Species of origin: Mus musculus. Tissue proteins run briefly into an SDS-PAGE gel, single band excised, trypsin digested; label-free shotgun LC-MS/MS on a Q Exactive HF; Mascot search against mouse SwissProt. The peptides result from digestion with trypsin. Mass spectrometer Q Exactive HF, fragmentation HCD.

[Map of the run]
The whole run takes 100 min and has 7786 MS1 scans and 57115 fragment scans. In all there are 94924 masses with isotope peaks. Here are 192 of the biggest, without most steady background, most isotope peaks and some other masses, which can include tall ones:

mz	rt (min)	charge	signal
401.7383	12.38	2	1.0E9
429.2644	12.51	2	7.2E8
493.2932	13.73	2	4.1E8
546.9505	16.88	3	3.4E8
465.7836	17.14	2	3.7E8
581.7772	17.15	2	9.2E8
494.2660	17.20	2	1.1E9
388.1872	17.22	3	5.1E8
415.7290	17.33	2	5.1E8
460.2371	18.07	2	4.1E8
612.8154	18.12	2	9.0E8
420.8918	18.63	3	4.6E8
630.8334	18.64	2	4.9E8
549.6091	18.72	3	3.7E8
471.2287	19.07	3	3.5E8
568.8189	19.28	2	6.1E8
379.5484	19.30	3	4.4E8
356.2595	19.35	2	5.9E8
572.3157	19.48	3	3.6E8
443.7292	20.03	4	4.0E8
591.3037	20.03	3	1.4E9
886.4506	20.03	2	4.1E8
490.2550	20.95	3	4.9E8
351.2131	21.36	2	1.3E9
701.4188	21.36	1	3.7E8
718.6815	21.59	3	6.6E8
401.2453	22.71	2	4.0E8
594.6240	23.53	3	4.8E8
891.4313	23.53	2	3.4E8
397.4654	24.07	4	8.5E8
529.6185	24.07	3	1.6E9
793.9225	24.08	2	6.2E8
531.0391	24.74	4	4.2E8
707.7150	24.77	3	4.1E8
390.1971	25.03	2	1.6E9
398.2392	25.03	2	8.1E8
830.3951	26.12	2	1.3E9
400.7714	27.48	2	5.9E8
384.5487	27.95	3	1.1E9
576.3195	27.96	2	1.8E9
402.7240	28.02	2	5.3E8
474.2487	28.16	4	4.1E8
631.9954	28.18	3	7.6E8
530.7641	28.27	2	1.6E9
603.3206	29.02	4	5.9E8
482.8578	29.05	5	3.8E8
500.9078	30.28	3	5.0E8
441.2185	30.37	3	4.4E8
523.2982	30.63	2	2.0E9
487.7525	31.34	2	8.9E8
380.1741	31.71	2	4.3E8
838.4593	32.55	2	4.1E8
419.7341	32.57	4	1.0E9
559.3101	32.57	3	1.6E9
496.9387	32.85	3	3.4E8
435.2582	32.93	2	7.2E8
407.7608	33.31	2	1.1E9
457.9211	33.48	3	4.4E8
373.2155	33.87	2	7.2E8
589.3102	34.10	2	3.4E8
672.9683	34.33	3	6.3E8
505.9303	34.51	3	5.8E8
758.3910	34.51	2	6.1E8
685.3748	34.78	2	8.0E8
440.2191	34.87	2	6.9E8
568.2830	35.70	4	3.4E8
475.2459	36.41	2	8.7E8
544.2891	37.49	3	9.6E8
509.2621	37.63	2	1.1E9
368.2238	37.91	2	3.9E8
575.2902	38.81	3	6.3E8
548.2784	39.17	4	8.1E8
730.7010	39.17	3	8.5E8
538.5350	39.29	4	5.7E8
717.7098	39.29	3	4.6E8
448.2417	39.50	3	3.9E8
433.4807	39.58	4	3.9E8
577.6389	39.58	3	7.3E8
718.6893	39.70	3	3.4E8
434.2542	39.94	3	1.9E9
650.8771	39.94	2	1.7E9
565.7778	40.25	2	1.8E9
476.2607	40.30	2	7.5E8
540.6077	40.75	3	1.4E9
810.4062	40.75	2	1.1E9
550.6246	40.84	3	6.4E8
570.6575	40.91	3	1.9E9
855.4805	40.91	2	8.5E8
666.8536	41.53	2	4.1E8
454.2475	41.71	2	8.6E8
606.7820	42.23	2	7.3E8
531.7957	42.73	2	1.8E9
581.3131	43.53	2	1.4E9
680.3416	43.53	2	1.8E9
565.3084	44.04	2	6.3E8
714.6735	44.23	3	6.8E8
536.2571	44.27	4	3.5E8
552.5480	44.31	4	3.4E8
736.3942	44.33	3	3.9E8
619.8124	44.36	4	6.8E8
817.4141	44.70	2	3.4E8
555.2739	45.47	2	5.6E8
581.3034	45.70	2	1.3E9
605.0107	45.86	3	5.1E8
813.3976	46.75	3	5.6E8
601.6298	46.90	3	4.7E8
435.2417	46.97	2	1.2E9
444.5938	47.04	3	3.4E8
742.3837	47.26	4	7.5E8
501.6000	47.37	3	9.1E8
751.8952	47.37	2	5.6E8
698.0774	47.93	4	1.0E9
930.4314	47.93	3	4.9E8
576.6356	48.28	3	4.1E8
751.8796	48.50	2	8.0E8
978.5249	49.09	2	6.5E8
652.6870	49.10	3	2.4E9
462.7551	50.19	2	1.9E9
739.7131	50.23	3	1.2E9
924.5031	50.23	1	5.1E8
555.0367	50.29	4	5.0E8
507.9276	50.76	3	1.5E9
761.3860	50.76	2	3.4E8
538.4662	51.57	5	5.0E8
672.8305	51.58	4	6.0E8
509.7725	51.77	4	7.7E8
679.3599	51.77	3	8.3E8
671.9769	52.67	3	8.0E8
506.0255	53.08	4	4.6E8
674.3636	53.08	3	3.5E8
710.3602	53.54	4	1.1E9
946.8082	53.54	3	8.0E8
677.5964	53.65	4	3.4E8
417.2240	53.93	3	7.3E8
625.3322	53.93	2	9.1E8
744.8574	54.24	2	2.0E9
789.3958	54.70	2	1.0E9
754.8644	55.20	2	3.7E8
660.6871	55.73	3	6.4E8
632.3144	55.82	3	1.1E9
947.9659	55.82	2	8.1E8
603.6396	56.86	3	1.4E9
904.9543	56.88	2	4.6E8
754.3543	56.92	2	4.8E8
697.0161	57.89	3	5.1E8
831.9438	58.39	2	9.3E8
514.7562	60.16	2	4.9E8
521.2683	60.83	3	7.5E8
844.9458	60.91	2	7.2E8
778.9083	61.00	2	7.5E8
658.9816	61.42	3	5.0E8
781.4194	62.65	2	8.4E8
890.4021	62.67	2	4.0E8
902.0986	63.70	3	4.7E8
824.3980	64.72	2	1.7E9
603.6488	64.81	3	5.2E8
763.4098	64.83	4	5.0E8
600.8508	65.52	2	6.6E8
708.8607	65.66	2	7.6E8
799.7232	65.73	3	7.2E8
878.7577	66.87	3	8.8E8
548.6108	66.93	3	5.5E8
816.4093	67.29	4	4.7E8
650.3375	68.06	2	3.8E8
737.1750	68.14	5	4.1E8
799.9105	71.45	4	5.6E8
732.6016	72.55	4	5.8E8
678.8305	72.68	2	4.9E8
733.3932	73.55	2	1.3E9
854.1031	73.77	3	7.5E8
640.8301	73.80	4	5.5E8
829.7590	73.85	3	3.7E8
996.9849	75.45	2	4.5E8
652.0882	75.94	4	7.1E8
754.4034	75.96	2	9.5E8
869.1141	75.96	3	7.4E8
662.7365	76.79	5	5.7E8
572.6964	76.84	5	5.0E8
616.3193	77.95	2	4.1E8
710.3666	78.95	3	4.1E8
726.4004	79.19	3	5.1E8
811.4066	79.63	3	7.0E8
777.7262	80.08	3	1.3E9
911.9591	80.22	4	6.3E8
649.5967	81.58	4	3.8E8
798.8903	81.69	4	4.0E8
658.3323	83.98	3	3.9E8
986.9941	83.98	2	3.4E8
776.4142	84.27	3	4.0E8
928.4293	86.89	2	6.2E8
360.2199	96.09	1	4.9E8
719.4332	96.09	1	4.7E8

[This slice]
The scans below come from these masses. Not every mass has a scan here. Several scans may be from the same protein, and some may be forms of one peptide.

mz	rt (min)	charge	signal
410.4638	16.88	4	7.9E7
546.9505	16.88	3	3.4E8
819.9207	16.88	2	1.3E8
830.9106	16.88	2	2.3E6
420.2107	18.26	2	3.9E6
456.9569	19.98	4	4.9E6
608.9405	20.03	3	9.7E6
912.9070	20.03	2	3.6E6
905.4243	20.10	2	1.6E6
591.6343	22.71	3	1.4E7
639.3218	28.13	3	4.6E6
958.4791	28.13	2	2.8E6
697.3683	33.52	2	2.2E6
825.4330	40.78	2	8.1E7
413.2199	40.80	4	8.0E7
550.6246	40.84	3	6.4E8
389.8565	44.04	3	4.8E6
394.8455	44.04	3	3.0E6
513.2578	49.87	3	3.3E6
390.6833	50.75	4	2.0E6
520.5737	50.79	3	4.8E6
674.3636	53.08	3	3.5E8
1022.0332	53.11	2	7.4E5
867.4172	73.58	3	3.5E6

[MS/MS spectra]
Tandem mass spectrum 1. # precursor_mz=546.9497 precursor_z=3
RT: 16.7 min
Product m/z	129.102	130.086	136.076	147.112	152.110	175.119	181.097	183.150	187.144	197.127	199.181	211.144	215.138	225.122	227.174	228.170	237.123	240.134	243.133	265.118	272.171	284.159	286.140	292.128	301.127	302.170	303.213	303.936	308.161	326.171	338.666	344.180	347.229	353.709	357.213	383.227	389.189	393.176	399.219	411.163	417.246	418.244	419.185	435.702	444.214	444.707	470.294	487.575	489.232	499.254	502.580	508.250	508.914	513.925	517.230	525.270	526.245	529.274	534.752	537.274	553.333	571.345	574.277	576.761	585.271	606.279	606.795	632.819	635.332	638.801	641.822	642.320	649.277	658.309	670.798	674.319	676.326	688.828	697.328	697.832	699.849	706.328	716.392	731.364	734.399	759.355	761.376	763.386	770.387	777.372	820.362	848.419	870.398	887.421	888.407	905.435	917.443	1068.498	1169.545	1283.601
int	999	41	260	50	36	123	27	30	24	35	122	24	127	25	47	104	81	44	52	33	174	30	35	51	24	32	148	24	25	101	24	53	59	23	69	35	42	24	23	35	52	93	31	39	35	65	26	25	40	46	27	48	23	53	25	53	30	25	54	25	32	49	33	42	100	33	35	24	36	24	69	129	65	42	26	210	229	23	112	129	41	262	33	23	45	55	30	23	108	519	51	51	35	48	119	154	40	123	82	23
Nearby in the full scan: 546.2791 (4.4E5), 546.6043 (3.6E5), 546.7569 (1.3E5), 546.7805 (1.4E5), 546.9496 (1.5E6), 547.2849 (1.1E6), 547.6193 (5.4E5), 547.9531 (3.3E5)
Interpreted peaks: 147.112 = y1 +K | 303.213 = y2 +R | 152.110 = y2++ | 418.244 = y3 +D | 676.326 = y5 +EE | 338.666 = y5++ | 777.372 = y6 +T | 389.189 = y6++ | 905.435 = y7 +Q | 1068.498 = y8 +Y | 534.752 = y8++ | 1169.545 = y9 +T | 585.271 = y9++ | 641.822 = y10++ +L | 706.328 = y11++ +E | 770.387 = y12++ +K | 513.925 = y12+++ | 228.170 = b2 +VK | 357.213 = b3 +E | 470.294 = b4 +L | 571.345 = b5 +T | 734.399 = b6 +Y | 129.102 = y1-H2O | 130.086 = y1-NH3 | 529.274 = y4-H2O | 658.309 = y5-H2O | 759.355 = y6-H2O | 887.421 = y7-H2O | 888.407 = y7-NH3 | 444.214 = y7-H2O++ | 444.707 = y7-NH3++ | 526.245 = y8-NH3++ | 576.761 = y9-NH3++ | 632.819 = y10-H2O++ | 697.328 = y11-H2O++ | 697.832 = y11-NH3++ | 761.376 = y12-H2O++ | 211.144 = b2-NH3 | 553.333 = b5-H2O | 716.392 = b6-H2O | 187.144 = LT-CO internal | 197.127 = LT-H2O internal | 215.138 = LT internal | 225.122 = EL-H2O internal | 237.123 = TY-CO internal | 243.133 = EL internal | 265.118 = TY internal | 292.128 = YQ internal | 326.171 = ELT-H2O internal | 344.180 = ELT internal | 393.176 = TYQ internal | 136.076 = Y immonium
Call: VKELTYQTEEDRK
Posterior probability: 99%
Close rivals: -
Protein: Myosin-4 (Myh4, Q5SX39) (or a close relative)

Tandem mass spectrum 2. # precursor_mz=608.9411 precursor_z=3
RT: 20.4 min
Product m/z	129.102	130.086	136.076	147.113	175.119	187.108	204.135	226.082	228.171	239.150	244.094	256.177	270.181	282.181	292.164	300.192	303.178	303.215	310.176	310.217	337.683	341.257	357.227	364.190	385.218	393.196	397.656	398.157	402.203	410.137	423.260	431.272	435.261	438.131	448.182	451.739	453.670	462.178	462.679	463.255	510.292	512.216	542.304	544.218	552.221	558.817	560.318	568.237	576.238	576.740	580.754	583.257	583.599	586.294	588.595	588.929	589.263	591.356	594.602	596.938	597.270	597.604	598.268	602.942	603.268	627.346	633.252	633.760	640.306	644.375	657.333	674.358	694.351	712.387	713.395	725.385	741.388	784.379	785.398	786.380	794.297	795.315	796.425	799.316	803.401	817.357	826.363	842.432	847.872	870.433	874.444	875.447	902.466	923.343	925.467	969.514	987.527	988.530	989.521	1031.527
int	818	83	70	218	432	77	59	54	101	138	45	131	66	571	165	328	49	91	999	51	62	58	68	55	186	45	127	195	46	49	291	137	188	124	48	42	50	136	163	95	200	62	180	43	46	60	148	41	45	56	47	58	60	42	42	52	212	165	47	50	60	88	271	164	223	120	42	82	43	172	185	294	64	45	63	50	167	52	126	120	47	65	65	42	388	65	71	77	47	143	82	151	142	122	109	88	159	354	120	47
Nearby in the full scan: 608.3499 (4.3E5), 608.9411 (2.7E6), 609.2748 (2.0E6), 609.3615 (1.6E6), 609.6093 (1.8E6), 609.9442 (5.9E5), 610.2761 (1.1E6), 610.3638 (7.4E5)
Interpreted peaks: 175.119 = y1 +R | 303.215 = y2 +K | 431.272 = y3 +Q | 560.318 = y4 +E | 674.358 = y5 +N | 337.683 = y5++ | 803.401 = y6 +E | 402.203 = y6++ | 902.466 = y7 +V | 451.739 = y7++ | 256.177 = b2 +VR | 385.218 = b3 +E | 794.297 = b6 +LE(+52.91)N | 397.656 = b6++ | 923.343 = b7 +E | 462.178 = b7++ | 576.238 = b9++ +VE | 633.252 = b10++ +N | 542.304 = y4-H2O | 657.333 = y5-NH3 | 785.398 = y6-H2O | 786.380 = y6-NH3 | 393.196 = y6-H2O++ | 239.150 = b2-NH3 | 357.227 = a3 | 602.942 = parent-H2O+++ | 603.268 = parent-NH3+++ | 576.740 = b9++ 13C
Call: VRELENEVENEQKR plus an iron(III) ion in place of three protons (+52.911 Da), site not determined
Posterior probability: 90%
Close rivals: -
Protein: Myosin-4 (Myh4, Q5SX39)

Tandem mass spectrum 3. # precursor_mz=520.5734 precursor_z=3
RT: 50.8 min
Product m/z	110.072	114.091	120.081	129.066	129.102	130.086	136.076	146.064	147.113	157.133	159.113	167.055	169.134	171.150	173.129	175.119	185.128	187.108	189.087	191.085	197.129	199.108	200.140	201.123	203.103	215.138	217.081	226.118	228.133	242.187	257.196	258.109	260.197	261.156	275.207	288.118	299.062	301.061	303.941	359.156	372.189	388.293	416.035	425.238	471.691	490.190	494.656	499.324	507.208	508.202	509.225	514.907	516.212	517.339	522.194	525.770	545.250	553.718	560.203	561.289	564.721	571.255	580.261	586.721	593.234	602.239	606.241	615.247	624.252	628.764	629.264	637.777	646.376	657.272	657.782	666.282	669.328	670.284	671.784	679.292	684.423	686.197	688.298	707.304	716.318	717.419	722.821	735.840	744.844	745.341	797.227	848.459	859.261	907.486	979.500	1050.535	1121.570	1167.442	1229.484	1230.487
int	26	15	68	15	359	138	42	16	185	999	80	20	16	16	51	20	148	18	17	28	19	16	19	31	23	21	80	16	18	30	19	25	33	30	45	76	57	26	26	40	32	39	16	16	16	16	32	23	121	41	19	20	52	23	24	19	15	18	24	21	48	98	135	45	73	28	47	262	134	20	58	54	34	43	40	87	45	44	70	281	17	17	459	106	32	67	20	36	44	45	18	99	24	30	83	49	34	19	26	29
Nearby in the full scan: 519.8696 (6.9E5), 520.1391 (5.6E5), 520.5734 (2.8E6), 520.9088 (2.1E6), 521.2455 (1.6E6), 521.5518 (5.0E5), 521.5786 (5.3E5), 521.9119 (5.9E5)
Interpreted peaks: 147.113 = y1 +K | 275.207 = y2 +K | 388.293 = y3 +L | 517.339 = y4 +E | 646.376 = y5 +E | 717.419 = y6 +A | 848.459 = y7 +M | 979.500 = y8 +M | 1050.535 = y9 +A | 525.770 = y9++ | 1121.570 = y10 +A | 561.289 = y10++ | 637.777 = y11++ +D(+37.95) | 688.298 = y12++ +T | 744.844 = y13++ +I | 185.128 = b2 +AI | 707.304 = b13++ | 129.102 = y1-H2O | 130.086 = y1-NH3 | 257.196 = y2-H2O | 499.324 = y4-H2O | 628.764 = y11-H2O++ | 629.264 = y11-NH3++ | 679.292 = y12-H2O++ | 735.840 = y13-H2O++ | 157.133 = a2 | 514.907 = parent-NH3+++ | 197.129 = IT-H2O internal | 215.138 = IT internal | 242.187 = LK internal | 745.341 = y13++ 13C
Call: AITDAAMMAEELKK with a calcium ion in place of two protons (+37.947 Da); the site is not settled
Posterior probability: 90%
Close rivals: -
Protein: Myosin-4 (Myh4, Q5SX39) (or a close relative)

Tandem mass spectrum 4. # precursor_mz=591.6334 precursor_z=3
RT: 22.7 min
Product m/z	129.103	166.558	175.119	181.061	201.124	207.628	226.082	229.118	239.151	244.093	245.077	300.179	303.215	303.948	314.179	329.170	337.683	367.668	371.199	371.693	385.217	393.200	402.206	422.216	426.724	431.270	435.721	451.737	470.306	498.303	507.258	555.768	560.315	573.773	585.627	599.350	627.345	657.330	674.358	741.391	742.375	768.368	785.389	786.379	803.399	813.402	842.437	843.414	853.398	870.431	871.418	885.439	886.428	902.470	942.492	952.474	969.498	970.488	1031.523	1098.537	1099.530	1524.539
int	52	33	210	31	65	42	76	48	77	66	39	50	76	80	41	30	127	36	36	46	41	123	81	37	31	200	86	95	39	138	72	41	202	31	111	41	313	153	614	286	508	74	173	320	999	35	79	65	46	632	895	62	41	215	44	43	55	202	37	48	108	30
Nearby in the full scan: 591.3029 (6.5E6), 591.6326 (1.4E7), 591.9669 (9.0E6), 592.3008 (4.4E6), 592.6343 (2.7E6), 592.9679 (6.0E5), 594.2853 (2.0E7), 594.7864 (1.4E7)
Interpreted peaks: 175.119 = y1 +R | 303.215 = y2 +K | 431.270 = y3 +Q | 560.315 = y4 +E | 674.358 = y5 +N | 337.683 = y5++ | 803.399 = y6 +E | 402.206 = y6++ | 902.470 = y7 +V | 451.737 = y7++ | 1031.523 = y8 +E | 385.217 = b3 +VRE | 498.303 = b4 +L | 627.345 = b5 +E | 314.179 = b5++ | 741.391 = b6 +N | 371.199 = b6++ | 870.431 = b7 +E | 435.721 = b7++ | 969.498 = b8 +V | 1098.537 = b9 +E | 207.628 = y3-NH3++ | 657.330 = y5-NH3 | 329.170 = y5-NH3++ | 785.389 = y6-H2O | 786.379 = y6-NH3 | 393.200 = y6-H2O++ | 885.439 = y7-NH3 | 507.258 = y8-H2O++ | 239.151 = b2-NH3 | 853.398 = b7-NH3 | 952.474 = b8-NH3 | 470.306 = a4 | 599.350 = a5 | 842.437 = a7 | 585.627 = parent-NH3+++ | 201.124 = EV-CO internal | 226.082 = EN-H2O internal | 229.118 = EV internal | 244.093 = EN internal
Call: VRELENEVENEQKR selected as M+1
Posterior probability: 75%
Close rivals: VRELEN(+0.98)EVENEQKR (15%)
Protein: Myosin-4 (Myh4, Q5SX39)

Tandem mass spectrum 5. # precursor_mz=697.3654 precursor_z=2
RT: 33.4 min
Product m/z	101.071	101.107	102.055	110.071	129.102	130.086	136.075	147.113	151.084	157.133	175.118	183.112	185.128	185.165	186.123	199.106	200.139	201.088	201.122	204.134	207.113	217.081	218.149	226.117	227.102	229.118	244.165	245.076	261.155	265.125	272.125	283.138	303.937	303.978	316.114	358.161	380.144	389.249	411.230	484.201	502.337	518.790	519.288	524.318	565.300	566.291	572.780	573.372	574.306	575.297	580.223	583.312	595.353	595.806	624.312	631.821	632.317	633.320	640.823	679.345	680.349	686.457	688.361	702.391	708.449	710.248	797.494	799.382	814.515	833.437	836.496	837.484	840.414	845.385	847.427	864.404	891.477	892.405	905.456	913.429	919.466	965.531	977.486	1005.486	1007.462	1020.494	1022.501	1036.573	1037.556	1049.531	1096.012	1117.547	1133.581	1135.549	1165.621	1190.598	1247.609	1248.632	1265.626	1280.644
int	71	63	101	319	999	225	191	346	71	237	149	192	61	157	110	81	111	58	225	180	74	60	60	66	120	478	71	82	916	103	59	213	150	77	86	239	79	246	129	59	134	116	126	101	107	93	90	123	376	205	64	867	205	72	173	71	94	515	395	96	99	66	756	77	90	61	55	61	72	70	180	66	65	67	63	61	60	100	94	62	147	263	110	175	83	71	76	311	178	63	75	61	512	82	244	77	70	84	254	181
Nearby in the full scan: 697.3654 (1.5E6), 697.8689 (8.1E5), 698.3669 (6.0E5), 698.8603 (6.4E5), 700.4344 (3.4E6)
Interpreted peaks: 147.113 = y1 +K | 204.134 = y2 +G | 261.155 = y3 +G | 389.249 = y4 +K | 502.337 = y5 +L | 573.372 = y6 +A | 686.457 = y7 +L | 814.515 = y8 +Q | 965.531 = y9 +E(+21.98) | 1036.573 = y10 +A | 518.790 = y10++ | 1165.621 = y11 +E | 583.312 = y11++ | 1280.644 = y12 +D | 640.823 = y12++ | 229.118 = b2 +LD | 358.161 = b3 +E | 580.223 = b5 +AE(+21.98) | 892.405 = b8 +QLA | 1005.486 = b9 +L | 1133.581 = b10 +K | 1190.598 = b11 +G | 595.806 = b11++ | 1247.609 = b12 +G | 624.312 = b12++ | 129.102 = y1-H2O | 130.086 = y1-NH3 | 186.123 = y2-H2O | 797.494 = y8-NH3 | 574.306 = y11-H2O++ | 631.821 = y12-H2O++ | 632.317 = y12-NH3++ | 201.122 = a2 | 864.404 = a8 | 977.486 = a9 | 688.361 = parent-H2O++ | 157.133 = LA-CO internal | 185.128 = LA internal | 201.088 = EA internal | 217.081 = DE-CO internal | 245.076 = DE internal | 316.114 = DEA internal | 101.071 = Q immonium | 101.107 = K immonium | 102.055 = E immonium | 519.288 = y10++ 13C
Call: LDEAEQLALKGGK and a sodium ion in place of a proton (+21.982 Da), position not fixed by the fragments
Posterior probability: 45%
Close rivals: LDEAEQIALKGGK plus a sodium ion in place of a proton (+21.982 Da), site not determined (45%)
Protein: Myosin-4 (Myh4, Q5SX39) (or a close relative)

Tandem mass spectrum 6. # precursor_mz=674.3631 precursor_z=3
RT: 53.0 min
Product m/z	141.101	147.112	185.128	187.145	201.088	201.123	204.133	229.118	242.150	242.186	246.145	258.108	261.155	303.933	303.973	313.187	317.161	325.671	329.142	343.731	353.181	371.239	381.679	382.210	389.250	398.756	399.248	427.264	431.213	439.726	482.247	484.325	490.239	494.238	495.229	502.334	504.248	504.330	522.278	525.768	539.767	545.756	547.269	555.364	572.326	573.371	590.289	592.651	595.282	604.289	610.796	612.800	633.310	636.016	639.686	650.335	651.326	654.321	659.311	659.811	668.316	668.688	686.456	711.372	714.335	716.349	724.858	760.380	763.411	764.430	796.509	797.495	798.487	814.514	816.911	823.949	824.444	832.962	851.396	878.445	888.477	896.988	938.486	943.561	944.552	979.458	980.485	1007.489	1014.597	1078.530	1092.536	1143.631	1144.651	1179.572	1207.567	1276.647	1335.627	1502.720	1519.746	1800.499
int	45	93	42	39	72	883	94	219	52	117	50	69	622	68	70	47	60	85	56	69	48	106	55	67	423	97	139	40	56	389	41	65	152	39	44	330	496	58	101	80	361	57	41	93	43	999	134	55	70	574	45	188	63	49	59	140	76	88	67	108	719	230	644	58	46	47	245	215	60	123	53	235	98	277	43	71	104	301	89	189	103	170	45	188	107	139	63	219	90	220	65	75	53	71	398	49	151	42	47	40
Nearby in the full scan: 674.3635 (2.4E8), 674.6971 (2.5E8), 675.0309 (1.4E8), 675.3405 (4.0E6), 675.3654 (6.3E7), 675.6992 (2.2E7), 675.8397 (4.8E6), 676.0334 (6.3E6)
Interpreted peaks: 147.112 = y1 +K | 204.133 = y2 +G | 261.155 = y3 +G | 389.250 = y4 +K | 502.334 = y5 +L | 573.371 = y6 +A | 686.456 = y7 +L | 343.731 = y7++ | 814.514 = y8 +Q | 943.561 = y9 +E | 1014.597 = y10 +A | 1143.631 = y11 +E | 572.326 = y11++ | 764.430 = y14++ +RLD | 832.962 = y15++ +H | 896.988 = y16++ +Q | 636.016 = y17+++ +L | 229.118 = b2 +DL | 494.238 = b4 +QH | 650.335 = b5 +R | 325.671 = b5++ | 763.411 = b6 +L | 382.210 = b6++ | 878.445 = b7 +D | 439.726 = b7++ | 1007.489 = b8 +E | 504.248 = b8++ | 1078.530 = b9 +A | 539.767 = b9++ | 1207.567 = b10 +E | 604.289 = b10++ | 1335.627 = b11 +Q | 668.316 = b11++ | 724.858 = b12++ +L | 1519.746 = b13 +A | 760.380 = b13++ | 816.911 = b14++ +L | 371.239 = y4-H2O | 797.495 = y8-NH3 | 399.248 = y8-NH3++ | 823.949 = y15-H2O++ | 824.444 = y15-NH3++ | 888.477 = y16-NH3++ | 633.310 = b5-NH3 | 317.161 = b5-NH3++ | 431.213 = b7-NH3++ | 595.282 = b10-H2O++ | 659.311 = b11-H2O++ | 659.811 = b11-NH3++ | 716.349 = b12-NH3++ | 1502.720 = b13-NH3 | 201.123 = a2 | 1179.572 = a10 | 668.688 = parent-NH3+++ | 185.128 = LA internal | 201.088 = EA internal | 242.150 = LQ internal | 242.186 = LK internal | 258.108 = EQ internal | 313.187 = QLA internal | 522.278 = HRLD internal
Call: DLQHRLDEAEQLALKGGK
Posterior probability: 50%
Close rivals: DLQHRLDEAEQIALKGGK (50%)
Protein: Myosin-4 (Myh4, Q5SX39) (or a close relative)

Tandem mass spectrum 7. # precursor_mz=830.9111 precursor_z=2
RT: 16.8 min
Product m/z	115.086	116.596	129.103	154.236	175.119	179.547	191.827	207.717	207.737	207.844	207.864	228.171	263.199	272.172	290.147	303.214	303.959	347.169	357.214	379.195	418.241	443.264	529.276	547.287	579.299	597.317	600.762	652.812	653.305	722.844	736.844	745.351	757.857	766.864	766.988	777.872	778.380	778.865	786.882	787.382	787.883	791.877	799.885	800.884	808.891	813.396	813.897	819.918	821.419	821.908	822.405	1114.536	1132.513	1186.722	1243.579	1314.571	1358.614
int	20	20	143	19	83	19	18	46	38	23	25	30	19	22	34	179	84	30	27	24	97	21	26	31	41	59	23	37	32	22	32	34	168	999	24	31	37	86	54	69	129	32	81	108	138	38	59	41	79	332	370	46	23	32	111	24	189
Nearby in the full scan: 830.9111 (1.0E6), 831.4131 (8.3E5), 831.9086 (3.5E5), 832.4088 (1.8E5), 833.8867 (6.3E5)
Against scan 1, the neutral mass is about 21.98 Da heavier. The peaks in common include that scan's b2, b3, y2 and y3. Moved by the same mass, divided by the ion's charge: scan 1's y10++ to 652.812.
Interpreted peaks: 303.214 = y2 +RK | 418.241 = y3 +D | 547.287 = y4 +E | 652.812 = y10++ | 228.171 = b2 +VK | 357.214 = b3 +E | 1114.536 = b9 | 1243.579 = b10 +E | 1358.614 = b11 +D | 757.857 = b12++ +R | 129.103 = y1-H2O | 529.276 = y4-H2O | 821.908 = parent-H2O++ | 822.405 = parent-NH3++
Call: VKELTYQTEEDRK with a sodium ion in place of a proton (+21.982 Da); the site is not settled
Posterior probability: 70%
Close rivals: KVELTYQTEEDRK and a sodium ion in place of a proton (+21.982 Da), position not fixed by the fragments (15%)
Protein: Myosin-4 (Myh4, Q5SX39) (or a close relative), if the peptide is right

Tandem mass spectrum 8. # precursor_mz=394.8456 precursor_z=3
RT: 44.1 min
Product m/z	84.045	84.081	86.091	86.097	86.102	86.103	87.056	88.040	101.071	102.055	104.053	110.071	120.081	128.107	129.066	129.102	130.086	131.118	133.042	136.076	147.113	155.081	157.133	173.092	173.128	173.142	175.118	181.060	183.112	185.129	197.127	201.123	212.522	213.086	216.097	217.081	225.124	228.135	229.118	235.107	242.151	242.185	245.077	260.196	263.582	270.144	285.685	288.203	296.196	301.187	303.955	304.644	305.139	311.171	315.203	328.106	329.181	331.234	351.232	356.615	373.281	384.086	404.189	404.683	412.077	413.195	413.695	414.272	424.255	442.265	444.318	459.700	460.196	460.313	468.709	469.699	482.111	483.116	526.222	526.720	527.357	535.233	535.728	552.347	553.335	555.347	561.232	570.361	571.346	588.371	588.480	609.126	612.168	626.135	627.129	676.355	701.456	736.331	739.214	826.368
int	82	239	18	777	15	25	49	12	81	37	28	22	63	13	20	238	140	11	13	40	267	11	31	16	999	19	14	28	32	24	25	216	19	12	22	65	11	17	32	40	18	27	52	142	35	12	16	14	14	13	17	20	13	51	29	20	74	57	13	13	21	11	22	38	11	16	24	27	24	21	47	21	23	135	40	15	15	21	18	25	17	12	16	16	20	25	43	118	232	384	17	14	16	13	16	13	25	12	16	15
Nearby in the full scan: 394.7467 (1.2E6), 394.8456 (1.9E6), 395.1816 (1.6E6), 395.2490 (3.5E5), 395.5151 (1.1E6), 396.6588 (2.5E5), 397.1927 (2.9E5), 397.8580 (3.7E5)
Interpreted peaks: 147.113 = y1 +K | 260.196 = y2 +L | 331.234 = y3 +A | 444.318 = y4 +L | 229.118 = b2 +LD | 739.214 = b6 | 129.102 = y1-H2O | 130.086 = y1-NH3 | 242.185 = y2-H2O | 555.347 = y5-NH3 | 526.222 = y9-H2O++ | 201.123 = a2 | 84.045 = E-H2O immonium | 84.081 = K-NH3 immonium | 86.097 = L/I immonium | 88.040 = D immonium | 101.071 = Q immonium | 102.055 = E immonium
Call: LDEAEQLALK, carrying an iron(III) ion in place of three protons (+52.911 Da) at an undetermined site
Posterior probability: 45%
Close rivals: LDEAEQIALK, carrying an iron(III) ion in place of three protons (+52.911 Da) at an undetermined site (45%)
Protein: Myosin-4 (Myh4, Q5SX39) (or a close relative)

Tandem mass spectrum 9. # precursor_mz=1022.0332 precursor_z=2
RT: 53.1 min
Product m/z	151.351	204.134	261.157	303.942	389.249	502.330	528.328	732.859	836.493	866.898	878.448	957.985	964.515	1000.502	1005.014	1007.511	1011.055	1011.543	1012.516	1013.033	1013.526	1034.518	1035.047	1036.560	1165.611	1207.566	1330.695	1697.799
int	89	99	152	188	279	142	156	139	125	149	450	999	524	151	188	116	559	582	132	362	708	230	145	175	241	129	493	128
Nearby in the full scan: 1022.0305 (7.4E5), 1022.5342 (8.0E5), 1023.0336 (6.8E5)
Interpreted peaks: -
Call: unidentified

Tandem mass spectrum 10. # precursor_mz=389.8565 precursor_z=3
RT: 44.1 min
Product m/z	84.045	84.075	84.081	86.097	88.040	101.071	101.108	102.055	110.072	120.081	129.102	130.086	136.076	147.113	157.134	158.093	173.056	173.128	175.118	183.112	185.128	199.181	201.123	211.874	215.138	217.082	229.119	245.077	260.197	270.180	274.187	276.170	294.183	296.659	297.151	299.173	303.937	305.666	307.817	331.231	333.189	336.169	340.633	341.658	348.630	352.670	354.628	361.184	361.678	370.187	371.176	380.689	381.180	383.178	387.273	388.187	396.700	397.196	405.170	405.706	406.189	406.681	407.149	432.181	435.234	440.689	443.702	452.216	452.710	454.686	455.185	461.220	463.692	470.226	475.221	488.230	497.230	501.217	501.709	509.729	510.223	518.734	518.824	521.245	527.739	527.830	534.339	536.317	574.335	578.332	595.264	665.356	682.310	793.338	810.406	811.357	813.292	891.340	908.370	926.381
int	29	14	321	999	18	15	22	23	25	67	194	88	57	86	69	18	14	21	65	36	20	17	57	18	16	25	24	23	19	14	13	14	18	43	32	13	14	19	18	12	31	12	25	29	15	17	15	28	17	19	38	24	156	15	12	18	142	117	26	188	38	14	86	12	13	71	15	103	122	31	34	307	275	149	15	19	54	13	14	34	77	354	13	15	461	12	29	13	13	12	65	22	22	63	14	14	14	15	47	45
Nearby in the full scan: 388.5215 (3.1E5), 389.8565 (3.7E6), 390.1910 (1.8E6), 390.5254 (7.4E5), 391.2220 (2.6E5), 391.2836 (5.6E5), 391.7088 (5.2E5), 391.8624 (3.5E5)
Interpreted peaks: 147.113 = y1 +K | 260.197 = y2 +L | 331.231 = y3 +A | 370.187 = y6++ +E(+37.95)QL | 810.406 = y7 +A | 405.706 = y7++ | 470.226 = y8++ +E | 527.739 = y9++ +D | 229.119 = b2 +LD | 908.370 = b8 | 129.102 = y1-H2O | 130.086 = y1-NH3 | 361.184 = y6-H2O++ | 361.678 = y6-NH3++ | 396.700 = y7-H2O++ | 397.196 = y7-NH3++ | 461.220 = y8-H2O++ | 518.734 = y9-H2O++ | 891.340 = b8-NH3 | 201.123 = a2 | 157.134 = LA-CO internal | 185.128 = LA internal | 217.082 = DE-CO internal | 245.077 = DE internal | 84.045 = E-H2O immonium | 84.081 = K-NH3 immonium | 86.097 = L/I immonium | 88.040 = D immonium | 101.071 = Q immonium | 101.108 = K immonium | 102.055 = E immonium
Call: LDEAEQLALK plus a calcium ion in place of two protons (+37.947 Da), site not determined
Posterior probability: 45%
Close rivals: LDEAEQIALK plus a calcium ion in place of two protons (+37.947 Da), site not determined (45%)
Protein: Myosin-4 (Myh4, Q5SX39) (or a close relative)

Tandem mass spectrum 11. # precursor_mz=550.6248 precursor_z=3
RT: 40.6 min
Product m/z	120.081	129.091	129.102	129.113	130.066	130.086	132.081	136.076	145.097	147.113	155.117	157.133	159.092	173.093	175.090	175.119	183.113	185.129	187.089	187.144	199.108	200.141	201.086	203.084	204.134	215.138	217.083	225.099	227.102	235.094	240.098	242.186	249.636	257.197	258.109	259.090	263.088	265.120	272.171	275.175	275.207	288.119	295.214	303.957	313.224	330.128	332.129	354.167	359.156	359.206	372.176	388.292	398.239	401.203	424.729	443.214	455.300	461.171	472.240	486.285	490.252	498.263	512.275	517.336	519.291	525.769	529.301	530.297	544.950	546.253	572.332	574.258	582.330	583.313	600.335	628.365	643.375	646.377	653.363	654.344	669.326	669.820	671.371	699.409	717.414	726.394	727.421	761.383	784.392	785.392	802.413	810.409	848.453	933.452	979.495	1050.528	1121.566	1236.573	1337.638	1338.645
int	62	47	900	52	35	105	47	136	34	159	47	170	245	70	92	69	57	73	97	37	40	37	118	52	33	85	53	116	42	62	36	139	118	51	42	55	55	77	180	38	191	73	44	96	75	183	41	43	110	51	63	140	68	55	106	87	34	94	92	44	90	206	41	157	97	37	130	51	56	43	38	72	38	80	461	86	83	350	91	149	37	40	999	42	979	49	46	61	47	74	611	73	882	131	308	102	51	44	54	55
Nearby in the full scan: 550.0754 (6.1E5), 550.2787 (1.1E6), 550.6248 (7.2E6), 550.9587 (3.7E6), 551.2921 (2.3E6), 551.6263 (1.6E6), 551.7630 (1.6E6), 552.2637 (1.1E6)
Relative to scan 3, this peptide measures about 90.15 Da heavier. Shared peaks include scan 3's y4, y5, y6, y7, y8, y9, y9++ and y10.
Interpreted peaks: 147.113 = y1 +K | 275.207 = y2 +K | 388.292 = y3 +L | 517.336 = y4 +E | 646.377 = y5 +E | 717.414 = y6 +A | 848.453 = y7 +M | 424.729 = y7++ | 979.495 = y8 +M | 490.252 = y8++ | 1050.528 = y9 +A | 525.769 = y9++ | 1121.566 = y10 +A | 1337.638 = y12 +TD | 669.326 = y12++ | 761.383 = y14++ +AI | 200.141 = b2 +KA | 313.224 = b3 +I | 529.301 = b5 +TD | 600.335 = b6 +A | 671.371 = b7 +A | 802.413 = b8 +M | 933.452 = b9 +M | 129.102 = y1-H2O | 130.086 = y1-NH3 | 257.197 = y2-H2O | 628.365 = y5-H2O | 699.409 = y6-H2O | 183.113 = b2-NH3 | 295.214 = b3-H2O | 512.275 = b5-NH3 | 582.330 = b6-H2O | 583.313 = b6-NH3 | 653.363 = b7-H2O | 654.344 = b7-NH3 | 785.392 = b8-NH3 | 643.375 = a7 | 544.950 = parent-NH3+++ | 157.133 = AI-CO internal | 173.093 = AE-CO internal | 175.090 = AM-CO internal | 185.129 = AI internal | 187.144 = IT-CO internal | 201.086 = AE internal | 203.084 = AM internal | 215.138 = IT internal | 217.083 = TD internal | 235.094 = MM-CO internal | 242.186 = LK internal | 258.109 = DAA internal | 259.090 = EE internal | 263.088 = MM internal | 288.119 = TDA internal | 330.128 = AEE internal | 332.129 = MAE internal | 354.167 = EEL-H2O internal | 359.156 = TDAA internal | 372.176 = EEL internal | 401.203 = AITD internal | 443.214 = AEEL internal | 461.171 = MAEE internal | 1338.645 = y12 13C
Call: KAITDAAMMAEELKK
Posterior probability: 99%
Close rivals: -
Protein: Myosin-4 (Myh4, Q5SX39) (or a close relative)

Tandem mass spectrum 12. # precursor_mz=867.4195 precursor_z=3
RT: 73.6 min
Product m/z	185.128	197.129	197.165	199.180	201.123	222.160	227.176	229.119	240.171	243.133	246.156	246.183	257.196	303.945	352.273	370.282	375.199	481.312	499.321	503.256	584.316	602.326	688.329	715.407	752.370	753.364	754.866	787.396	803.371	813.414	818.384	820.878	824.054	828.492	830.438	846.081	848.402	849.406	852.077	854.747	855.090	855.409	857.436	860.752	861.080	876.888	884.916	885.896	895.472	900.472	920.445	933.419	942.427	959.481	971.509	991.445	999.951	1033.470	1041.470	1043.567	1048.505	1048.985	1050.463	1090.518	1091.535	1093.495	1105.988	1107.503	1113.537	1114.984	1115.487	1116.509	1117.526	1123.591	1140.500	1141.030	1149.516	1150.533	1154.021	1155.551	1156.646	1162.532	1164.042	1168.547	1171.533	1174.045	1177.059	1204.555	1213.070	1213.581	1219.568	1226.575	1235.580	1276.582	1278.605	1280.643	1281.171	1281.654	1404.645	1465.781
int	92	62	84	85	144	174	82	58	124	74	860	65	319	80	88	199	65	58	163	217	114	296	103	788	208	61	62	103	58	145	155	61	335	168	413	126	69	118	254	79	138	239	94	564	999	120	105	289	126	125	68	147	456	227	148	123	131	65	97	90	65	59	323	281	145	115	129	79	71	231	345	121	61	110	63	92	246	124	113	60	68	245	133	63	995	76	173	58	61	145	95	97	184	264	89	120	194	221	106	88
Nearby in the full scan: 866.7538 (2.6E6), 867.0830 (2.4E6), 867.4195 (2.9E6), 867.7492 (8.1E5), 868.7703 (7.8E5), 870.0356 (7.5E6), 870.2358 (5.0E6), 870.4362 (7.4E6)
Interpreted peaks: 246.156 = y2 +AR | 375.199 = y3 +E | 503.256 = y4 +Q | 602.326 = y5 +V | 830.438 = y7 +DI | 959.481 = y8 +E | 257.196 = b2 +KK | 370.282 = b3 +L | 499.321 = b4 +E | 715.407 = b6 +TD | 828.492 = b7 +I | 1043.567 = b9 +SQ | 1156.646 = b10 +I | 885.896 = b15++ | 999.951 = b17++ +DI | 1113.537 = b19++ +VQ | 1213.581 = b21++ +EA | 584.316 = y5-H2O | 813.414 = y7-NH3 | 240.171 = b2-NH3 | 352.273 = b3-H2O | 481.312 = b4-H2O | 991.445 = b17-NH3++ | 1204.555 = b21-H2O++
Call: KKLETDISQIQGEM(+15.99)EDIVQEAR with an aluminium ion in place of three protons (+23.958 Da); the site is not settled
Posterior probability: 90%
Close rivals: -
Protein: Myosin-4 (Myh4, Q5SX39) (or a close relative)

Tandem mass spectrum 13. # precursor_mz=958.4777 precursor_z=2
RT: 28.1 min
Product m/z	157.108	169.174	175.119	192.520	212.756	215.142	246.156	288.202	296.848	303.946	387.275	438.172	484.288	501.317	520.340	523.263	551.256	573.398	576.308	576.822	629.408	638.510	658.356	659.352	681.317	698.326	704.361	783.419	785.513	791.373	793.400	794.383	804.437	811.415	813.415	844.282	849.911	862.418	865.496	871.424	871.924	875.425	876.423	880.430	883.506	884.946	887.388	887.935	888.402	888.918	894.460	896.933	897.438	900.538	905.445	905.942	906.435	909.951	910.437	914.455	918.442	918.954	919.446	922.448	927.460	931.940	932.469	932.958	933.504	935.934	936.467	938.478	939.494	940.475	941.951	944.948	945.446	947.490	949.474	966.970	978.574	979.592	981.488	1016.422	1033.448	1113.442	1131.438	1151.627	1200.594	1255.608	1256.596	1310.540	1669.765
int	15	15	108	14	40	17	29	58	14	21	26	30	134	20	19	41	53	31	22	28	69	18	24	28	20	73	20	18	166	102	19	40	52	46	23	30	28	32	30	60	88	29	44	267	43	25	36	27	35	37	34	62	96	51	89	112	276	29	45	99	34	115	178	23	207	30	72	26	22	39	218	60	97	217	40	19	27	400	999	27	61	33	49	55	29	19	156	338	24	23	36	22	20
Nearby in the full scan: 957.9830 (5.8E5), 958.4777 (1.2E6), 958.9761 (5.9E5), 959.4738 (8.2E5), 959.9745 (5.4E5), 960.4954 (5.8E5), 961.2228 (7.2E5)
Interpreted peaks: 175.119 = y1 +R | 288.202 = y2 +L | 387.275 = y3 +V | 501.317 = y4 +N | 629.408 = y5 +K | 785.513 = y6 +R | 900.538 = y7 +D | 887.388 = b7 | 1016.422 = b8 +E | 1131.438 = b9 +D | 871.424 = b14++ | 157.108 = y1-H2O | 484.288 = y4-NH3 | 883.506 = y7-NH3 | 1113.442 = b9-H2O | 862.418 = b14-H2O++ | 949.474 = parent-H2O++ | 871.924 = b14++ 13C
Call: ELTYQTEEDRKNVLR with a sodium ion in place of a proton (+21.982 Da) (unlocalised)
Posterior probability: 90%
Close rivals: -
Protein: Myosin-4 (Myh4, Q5SX39) (or a close relative)

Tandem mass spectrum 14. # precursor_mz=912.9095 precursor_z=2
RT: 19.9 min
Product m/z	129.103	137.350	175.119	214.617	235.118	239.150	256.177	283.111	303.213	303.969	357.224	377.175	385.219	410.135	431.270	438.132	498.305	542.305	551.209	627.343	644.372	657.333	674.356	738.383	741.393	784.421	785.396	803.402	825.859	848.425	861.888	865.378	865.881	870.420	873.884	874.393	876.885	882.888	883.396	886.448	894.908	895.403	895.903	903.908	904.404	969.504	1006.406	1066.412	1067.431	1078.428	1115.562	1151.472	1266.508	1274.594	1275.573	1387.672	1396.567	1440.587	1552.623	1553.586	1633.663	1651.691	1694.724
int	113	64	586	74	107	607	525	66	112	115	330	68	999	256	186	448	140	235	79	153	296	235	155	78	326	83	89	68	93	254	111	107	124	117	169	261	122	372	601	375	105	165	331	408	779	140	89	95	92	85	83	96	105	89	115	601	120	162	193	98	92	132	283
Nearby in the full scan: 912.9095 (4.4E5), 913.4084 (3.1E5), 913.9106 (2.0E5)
Same neutral mass as scan 2, at another charge and at about the same time. A modification may sit on another residue here, which would move the fragments between the two sites. The peaks in common include scan 2's b2, b3, y1, y2, y3 and y5.
Interpreted peaks: 175.119 = y1 +R | 303.213 = y2 +K | 431.270 = y3 +Q | 674.356 = y5 +NE | 1440.587 = y11 | 256.177 = b2 +VR | 385.219 = b3 +E | 498.305 = b4 +L | 627.343 = b5 +E | 741.393 = b6 +N | 870.420 = b7 +E | 969.504 = b8 +V | 1151.472 = b9 +E(+52.91) | 825.859 = b13++ | 542.305 = y4-H2O | 657.333 = y5-NH3 | 1066.412 = y8-H2O | 1552.623 = y12-NH3 | 239.150 = b2-NH3 | 1633.663 = b13-NH3 | 357.224 = a3 | 903.908 = parent-H2O++ | 904.404 = parent-NH3++
Call: VRELENEVENEQKR plus an iron(III) ion in place of three protons (+52.911 Da), site not determined
Posterior probability: 90%
Close rivals: -
Protein: Myosin-4 (Myh4, Q5SX39)

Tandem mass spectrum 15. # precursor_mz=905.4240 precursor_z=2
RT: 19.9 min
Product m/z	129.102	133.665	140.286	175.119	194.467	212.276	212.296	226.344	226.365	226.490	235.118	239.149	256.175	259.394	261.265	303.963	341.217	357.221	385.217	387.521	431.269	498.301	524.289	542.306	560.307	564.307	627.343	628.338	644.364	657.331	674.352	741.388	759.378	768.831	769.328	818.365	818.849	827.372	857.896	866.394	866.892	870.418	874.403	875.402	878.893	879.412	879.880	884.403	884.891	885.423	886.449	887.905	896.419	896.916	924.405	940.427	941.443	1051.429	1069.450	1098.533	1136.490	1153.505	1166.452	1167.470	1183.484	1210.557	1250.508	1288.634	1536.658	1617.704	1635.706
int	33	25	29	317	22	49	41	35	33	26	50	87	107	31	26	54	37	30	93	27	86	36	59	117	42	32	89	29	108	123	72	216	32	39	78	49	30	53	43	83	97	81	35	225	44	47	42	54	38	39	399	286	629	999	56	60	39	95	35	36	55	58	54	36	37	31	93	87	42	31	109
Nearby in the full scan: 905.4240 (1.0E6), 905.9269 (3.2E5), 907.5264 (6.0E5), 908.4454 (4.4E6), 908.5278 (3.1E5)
Relative to scan 2, this peptide measures about 14.97 Da lighter. Shared peaks include scan 2's b2, b3, y1, y3, y4 and y5.
Interpreted peaks: 175.119 = y1 +R | 431.269 = y3 +QK | 560.307 = y4 +E | 674.352 = y5 +N | 940.427 = y7 +VE(+37.95) | 1069.450 = y8 +E | 1183.484 = y9 +N | 256.175 = b2 +VR | 385.217 = b3 +E | 498.301 = b4 +L | 627.343 = b5 +E | 741.388 = b6 +N | 870.418 = b7 +E | 1136.490 = b9 +VE(+37.95) | 1250.508 = b10 +N | 1635.706 = b13 +EQK | 818.365 = b13++ | 542.306 = y4-H2O | 657.331 = y5-NH3 | 1051.429 = y8-H2O | 1166.452 = y9-NH3 | 1536.658 = y12-H2O | 768.831 = y12-H2O++ | 769.328 = y12-NH3++ | 239.149 = b2-NH3 | 1617.704 = b13-H2O | 357.221 = a3 | 896.419 = parent-H2O++ | 896.916 = parent-NH3++
Call: VRELENEVENEQKR with a calcium ion in place of two protons (+37.947 Da) (unlocalised)
Posterior probability: 90%
Close rivals: -
Protein: Myosin-4 (Myh4, Q5SX39)

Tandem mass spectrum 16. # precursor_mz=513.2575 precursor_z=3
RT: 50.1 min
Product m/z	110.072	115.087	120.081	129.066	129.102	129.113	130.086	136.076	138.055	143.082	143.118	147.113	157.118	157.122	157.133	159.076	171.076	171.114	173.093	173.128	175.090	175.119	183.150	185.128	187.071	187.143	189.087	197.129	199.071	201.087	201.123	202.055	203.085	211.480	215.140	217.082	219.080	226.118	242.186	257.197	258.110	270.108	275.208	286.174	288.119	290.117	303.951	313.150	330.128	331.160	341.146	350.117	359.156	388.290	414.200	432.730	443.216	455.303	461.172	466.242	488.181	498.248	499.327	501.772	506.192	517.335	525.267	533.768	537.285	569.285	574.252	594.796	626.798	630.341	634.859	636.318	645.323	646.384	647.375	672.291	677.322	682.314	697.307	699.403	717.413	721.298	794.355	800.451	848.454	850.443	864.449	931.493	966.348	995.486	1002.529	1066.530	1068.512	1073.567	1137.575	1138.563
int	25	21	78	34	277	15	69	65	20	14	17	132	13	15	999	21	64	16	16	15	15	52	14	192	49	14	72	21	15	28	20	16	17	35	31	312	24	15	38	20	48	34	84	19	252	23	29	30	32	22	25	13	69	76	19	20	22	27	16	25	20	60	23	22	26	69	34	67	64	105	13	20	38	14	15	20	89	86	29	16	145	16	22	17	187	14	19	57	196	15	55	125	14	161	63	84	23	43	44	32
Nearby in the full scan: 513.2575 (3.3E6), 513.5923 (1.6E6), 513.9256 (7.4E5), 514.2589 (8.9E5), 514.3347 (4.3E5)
Against scan 3, this peptide measures about 21.95 Da lighter. The peaks in common include scan 3's b2, y1, y2, y3, y4, y5 and y6. Moved by the same mass, divided by the ion's charge: that scan's y11++ to 626.798, y12++ to 677.322.
Interpreted peaks: 147.113 = y1 +K | 275.208 = y2 +K | 388.290 = y3 +L | 517.335 = y4 +E | 646.384 = y5 +E | 717.413 = y6 +A | 864.449 = y7 +M(+15.99) | 432.730 = y7++ | 995.486 = y8 +M | 498.248 = y8++ | 1066.530 = y9 +A | 533.768 = y9++ | 569.285 = y10++ +A | 626.798 = y11++ +D | 677.322 = y12++ +T | 185.128 = b2 +AI | 286.174 = b3 +T | 129.102 = y1-H2O | 130.086 = y1-NH3 | 257.197 = y2-H2O | 499.327 = y4-H2O | 699.403 = y6-H2O | 800.451 = y7-CH4SO | 931.493 = y8-CH4SO | 1002.529 = y9-CH4SO | 1073.567 = y10-CH4SO | 537.285 = y10-CH4SO++ | 594.796 = y11-CH4SO++ | 645.323 = y12-CH4SO++ | 525.267 = b6-H2O | 157.133 = a2 | 115.087 = AA-CO internal | 143.082 = AA internal | 159.076 = DA-CO internal | 173.093 = AE-CO internal | 175.090 = AM-CO internal | 187.071 = DA internal | 187.143 = IT-CO internal | 189.087 = TD-CO internal | 197.129 = IT-H2O internal | 199.071 = TD-H2O internal | 201.087 = AE internal | 203.085 = AM internal | 215.140 = IT internal | 217.082 = TD internal | 219.080 = M(+15.99)A internal | 242.186 = LK internal | 258.110 = DAA internal | 270.108 = TDA-H2O internal | 288.119 = TDA internal | 330.128 = AEE internal | 359.156 = TDAA internal | 443.216 = AEEL internal
Call: AITDAAMM(+15.99)AEELKK
Posterior probability: 90%
Close rivals: AITDAAM(+15.99)MAEELKK (10%)
Protein: Myosin-4 (Myh4, Q5SX39) (or a close relative)

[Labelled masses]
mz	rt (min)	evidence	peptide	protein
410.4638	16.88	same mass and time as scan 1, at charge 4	VKELTYQTEEDRK	Myh4 (or a close relative)
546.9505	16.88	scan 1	VKELTYQTEEDRK	Myh4 (or a close relative)
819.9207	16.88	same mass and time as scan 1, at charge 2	VKELTYQTEEDRK	Myh4 (or a close relative)
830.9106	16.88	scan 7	VKELTYQTEEDRK and a sodium ion in place of a proton (+21.982 Da), position not fixed by the fragments (uncertain)	Myh4 (or a close relative), if the peptide is right
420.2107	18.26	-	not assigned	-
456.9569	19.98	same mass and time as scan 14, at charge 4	VRELENEVENEQKR + an iron(III) ion in place of three protons (+52.911 Da) (site open)	Myh4
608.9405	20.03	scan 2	VRELENEVENEQKR + an iron(III) ion in place of three protons (+52.911 Da) (site open)	Myh4
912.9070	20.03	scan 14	VRELENEVENEQKR, carrying an iron(III) ion in place of three protons (+52.911 Da) at an undetermined site	Myh4
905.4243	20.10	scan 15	VRELENEVENEQKR with a calcium ion in place of two protons (+37.947 Da); the site is not settled	Myh4
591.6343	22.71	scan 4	VRELENEVENEQKR selected as M+1 (uncertain)	Myh4
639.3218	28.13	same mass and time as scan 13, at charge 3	ELTYQTEEDRKNVLR plus a sodium ion in place of a proton (+21.982 Da), site not determined	Myh4 (or a close relative)
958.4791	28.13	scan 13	ELTYQTEEDRKNVLR + a sodium ion in place of a proton (+21.982 Da) (site open)	Myh4 (or a close relative)
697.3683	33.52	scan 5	LDEAEQLALKGGK plus a sodium ion in place of a proton (+21.982 Da), site not determined (I or L uncertain)	Myh4 (or a close relative)
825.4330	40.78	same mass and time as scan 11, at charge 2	KAITDAAMMAEELKK	Myh4 (or a close relative)
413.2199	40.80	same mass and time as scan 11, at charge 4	KAITDAAMMAEELKK	Myh4 (or a close relative)
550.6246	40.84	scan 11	KAITDAAMMAEELKK	Myh4 (or a close relative)
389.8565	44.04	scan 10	LDEAEQLALK plus a calcium ion in place of two protons (+37.947 Da), site not determined (I or L uncertain)	Myh4 (or a close relative)
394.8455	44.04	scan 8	LDEAEQLALK, carrying an iron(III) ion in place of three protons (+52.911 Da) at an undetermined site (I or L uncertain)	Myh4 (or a close relative)
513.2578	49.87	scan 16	AITDAAMM(+15.99)AEELKK (site uncertain)	Myh4 (or a close relative)
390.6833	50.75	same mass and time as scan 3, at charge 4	AITDAAMMAEELKK plus a calcium ion in place of two protons (+37.947 Da), site not determined	Myh4 (or a close relative)
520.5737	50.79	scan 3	AITDAAMMAEELKK, carrying a calcium ion in place of two protons (+37.947 Da) at an undetermined site	Myh4 (or a close relative)
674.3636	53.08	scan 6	DLQHRLDEAEQLALKGGK (I or L uncertain)	Myh4 (or a close relative)
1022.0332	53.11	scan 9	not assigned	-
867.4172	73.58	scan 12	KKLETDISQIQGEM(+15.99)EDIVQEAR with an aluminium ion in place of three protons (+23.958 Da); the site is not settled	Myh4 (or a close relative)

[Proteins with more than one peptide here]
- Scans 1, 2, 3, 4, 5, 6, 8, 10, 11, 12, 13, 14, 15 and 16: 9 peptides of Myosin-4 (Myh4, Q5SX39). These scans cover residues 1732-1753, 1761-1775, 1796-1813, 1823-1836 and 1851-1867 of its 1939 residues. 8 of the peptides could also come from a close relative. Scan 7 may belong here too.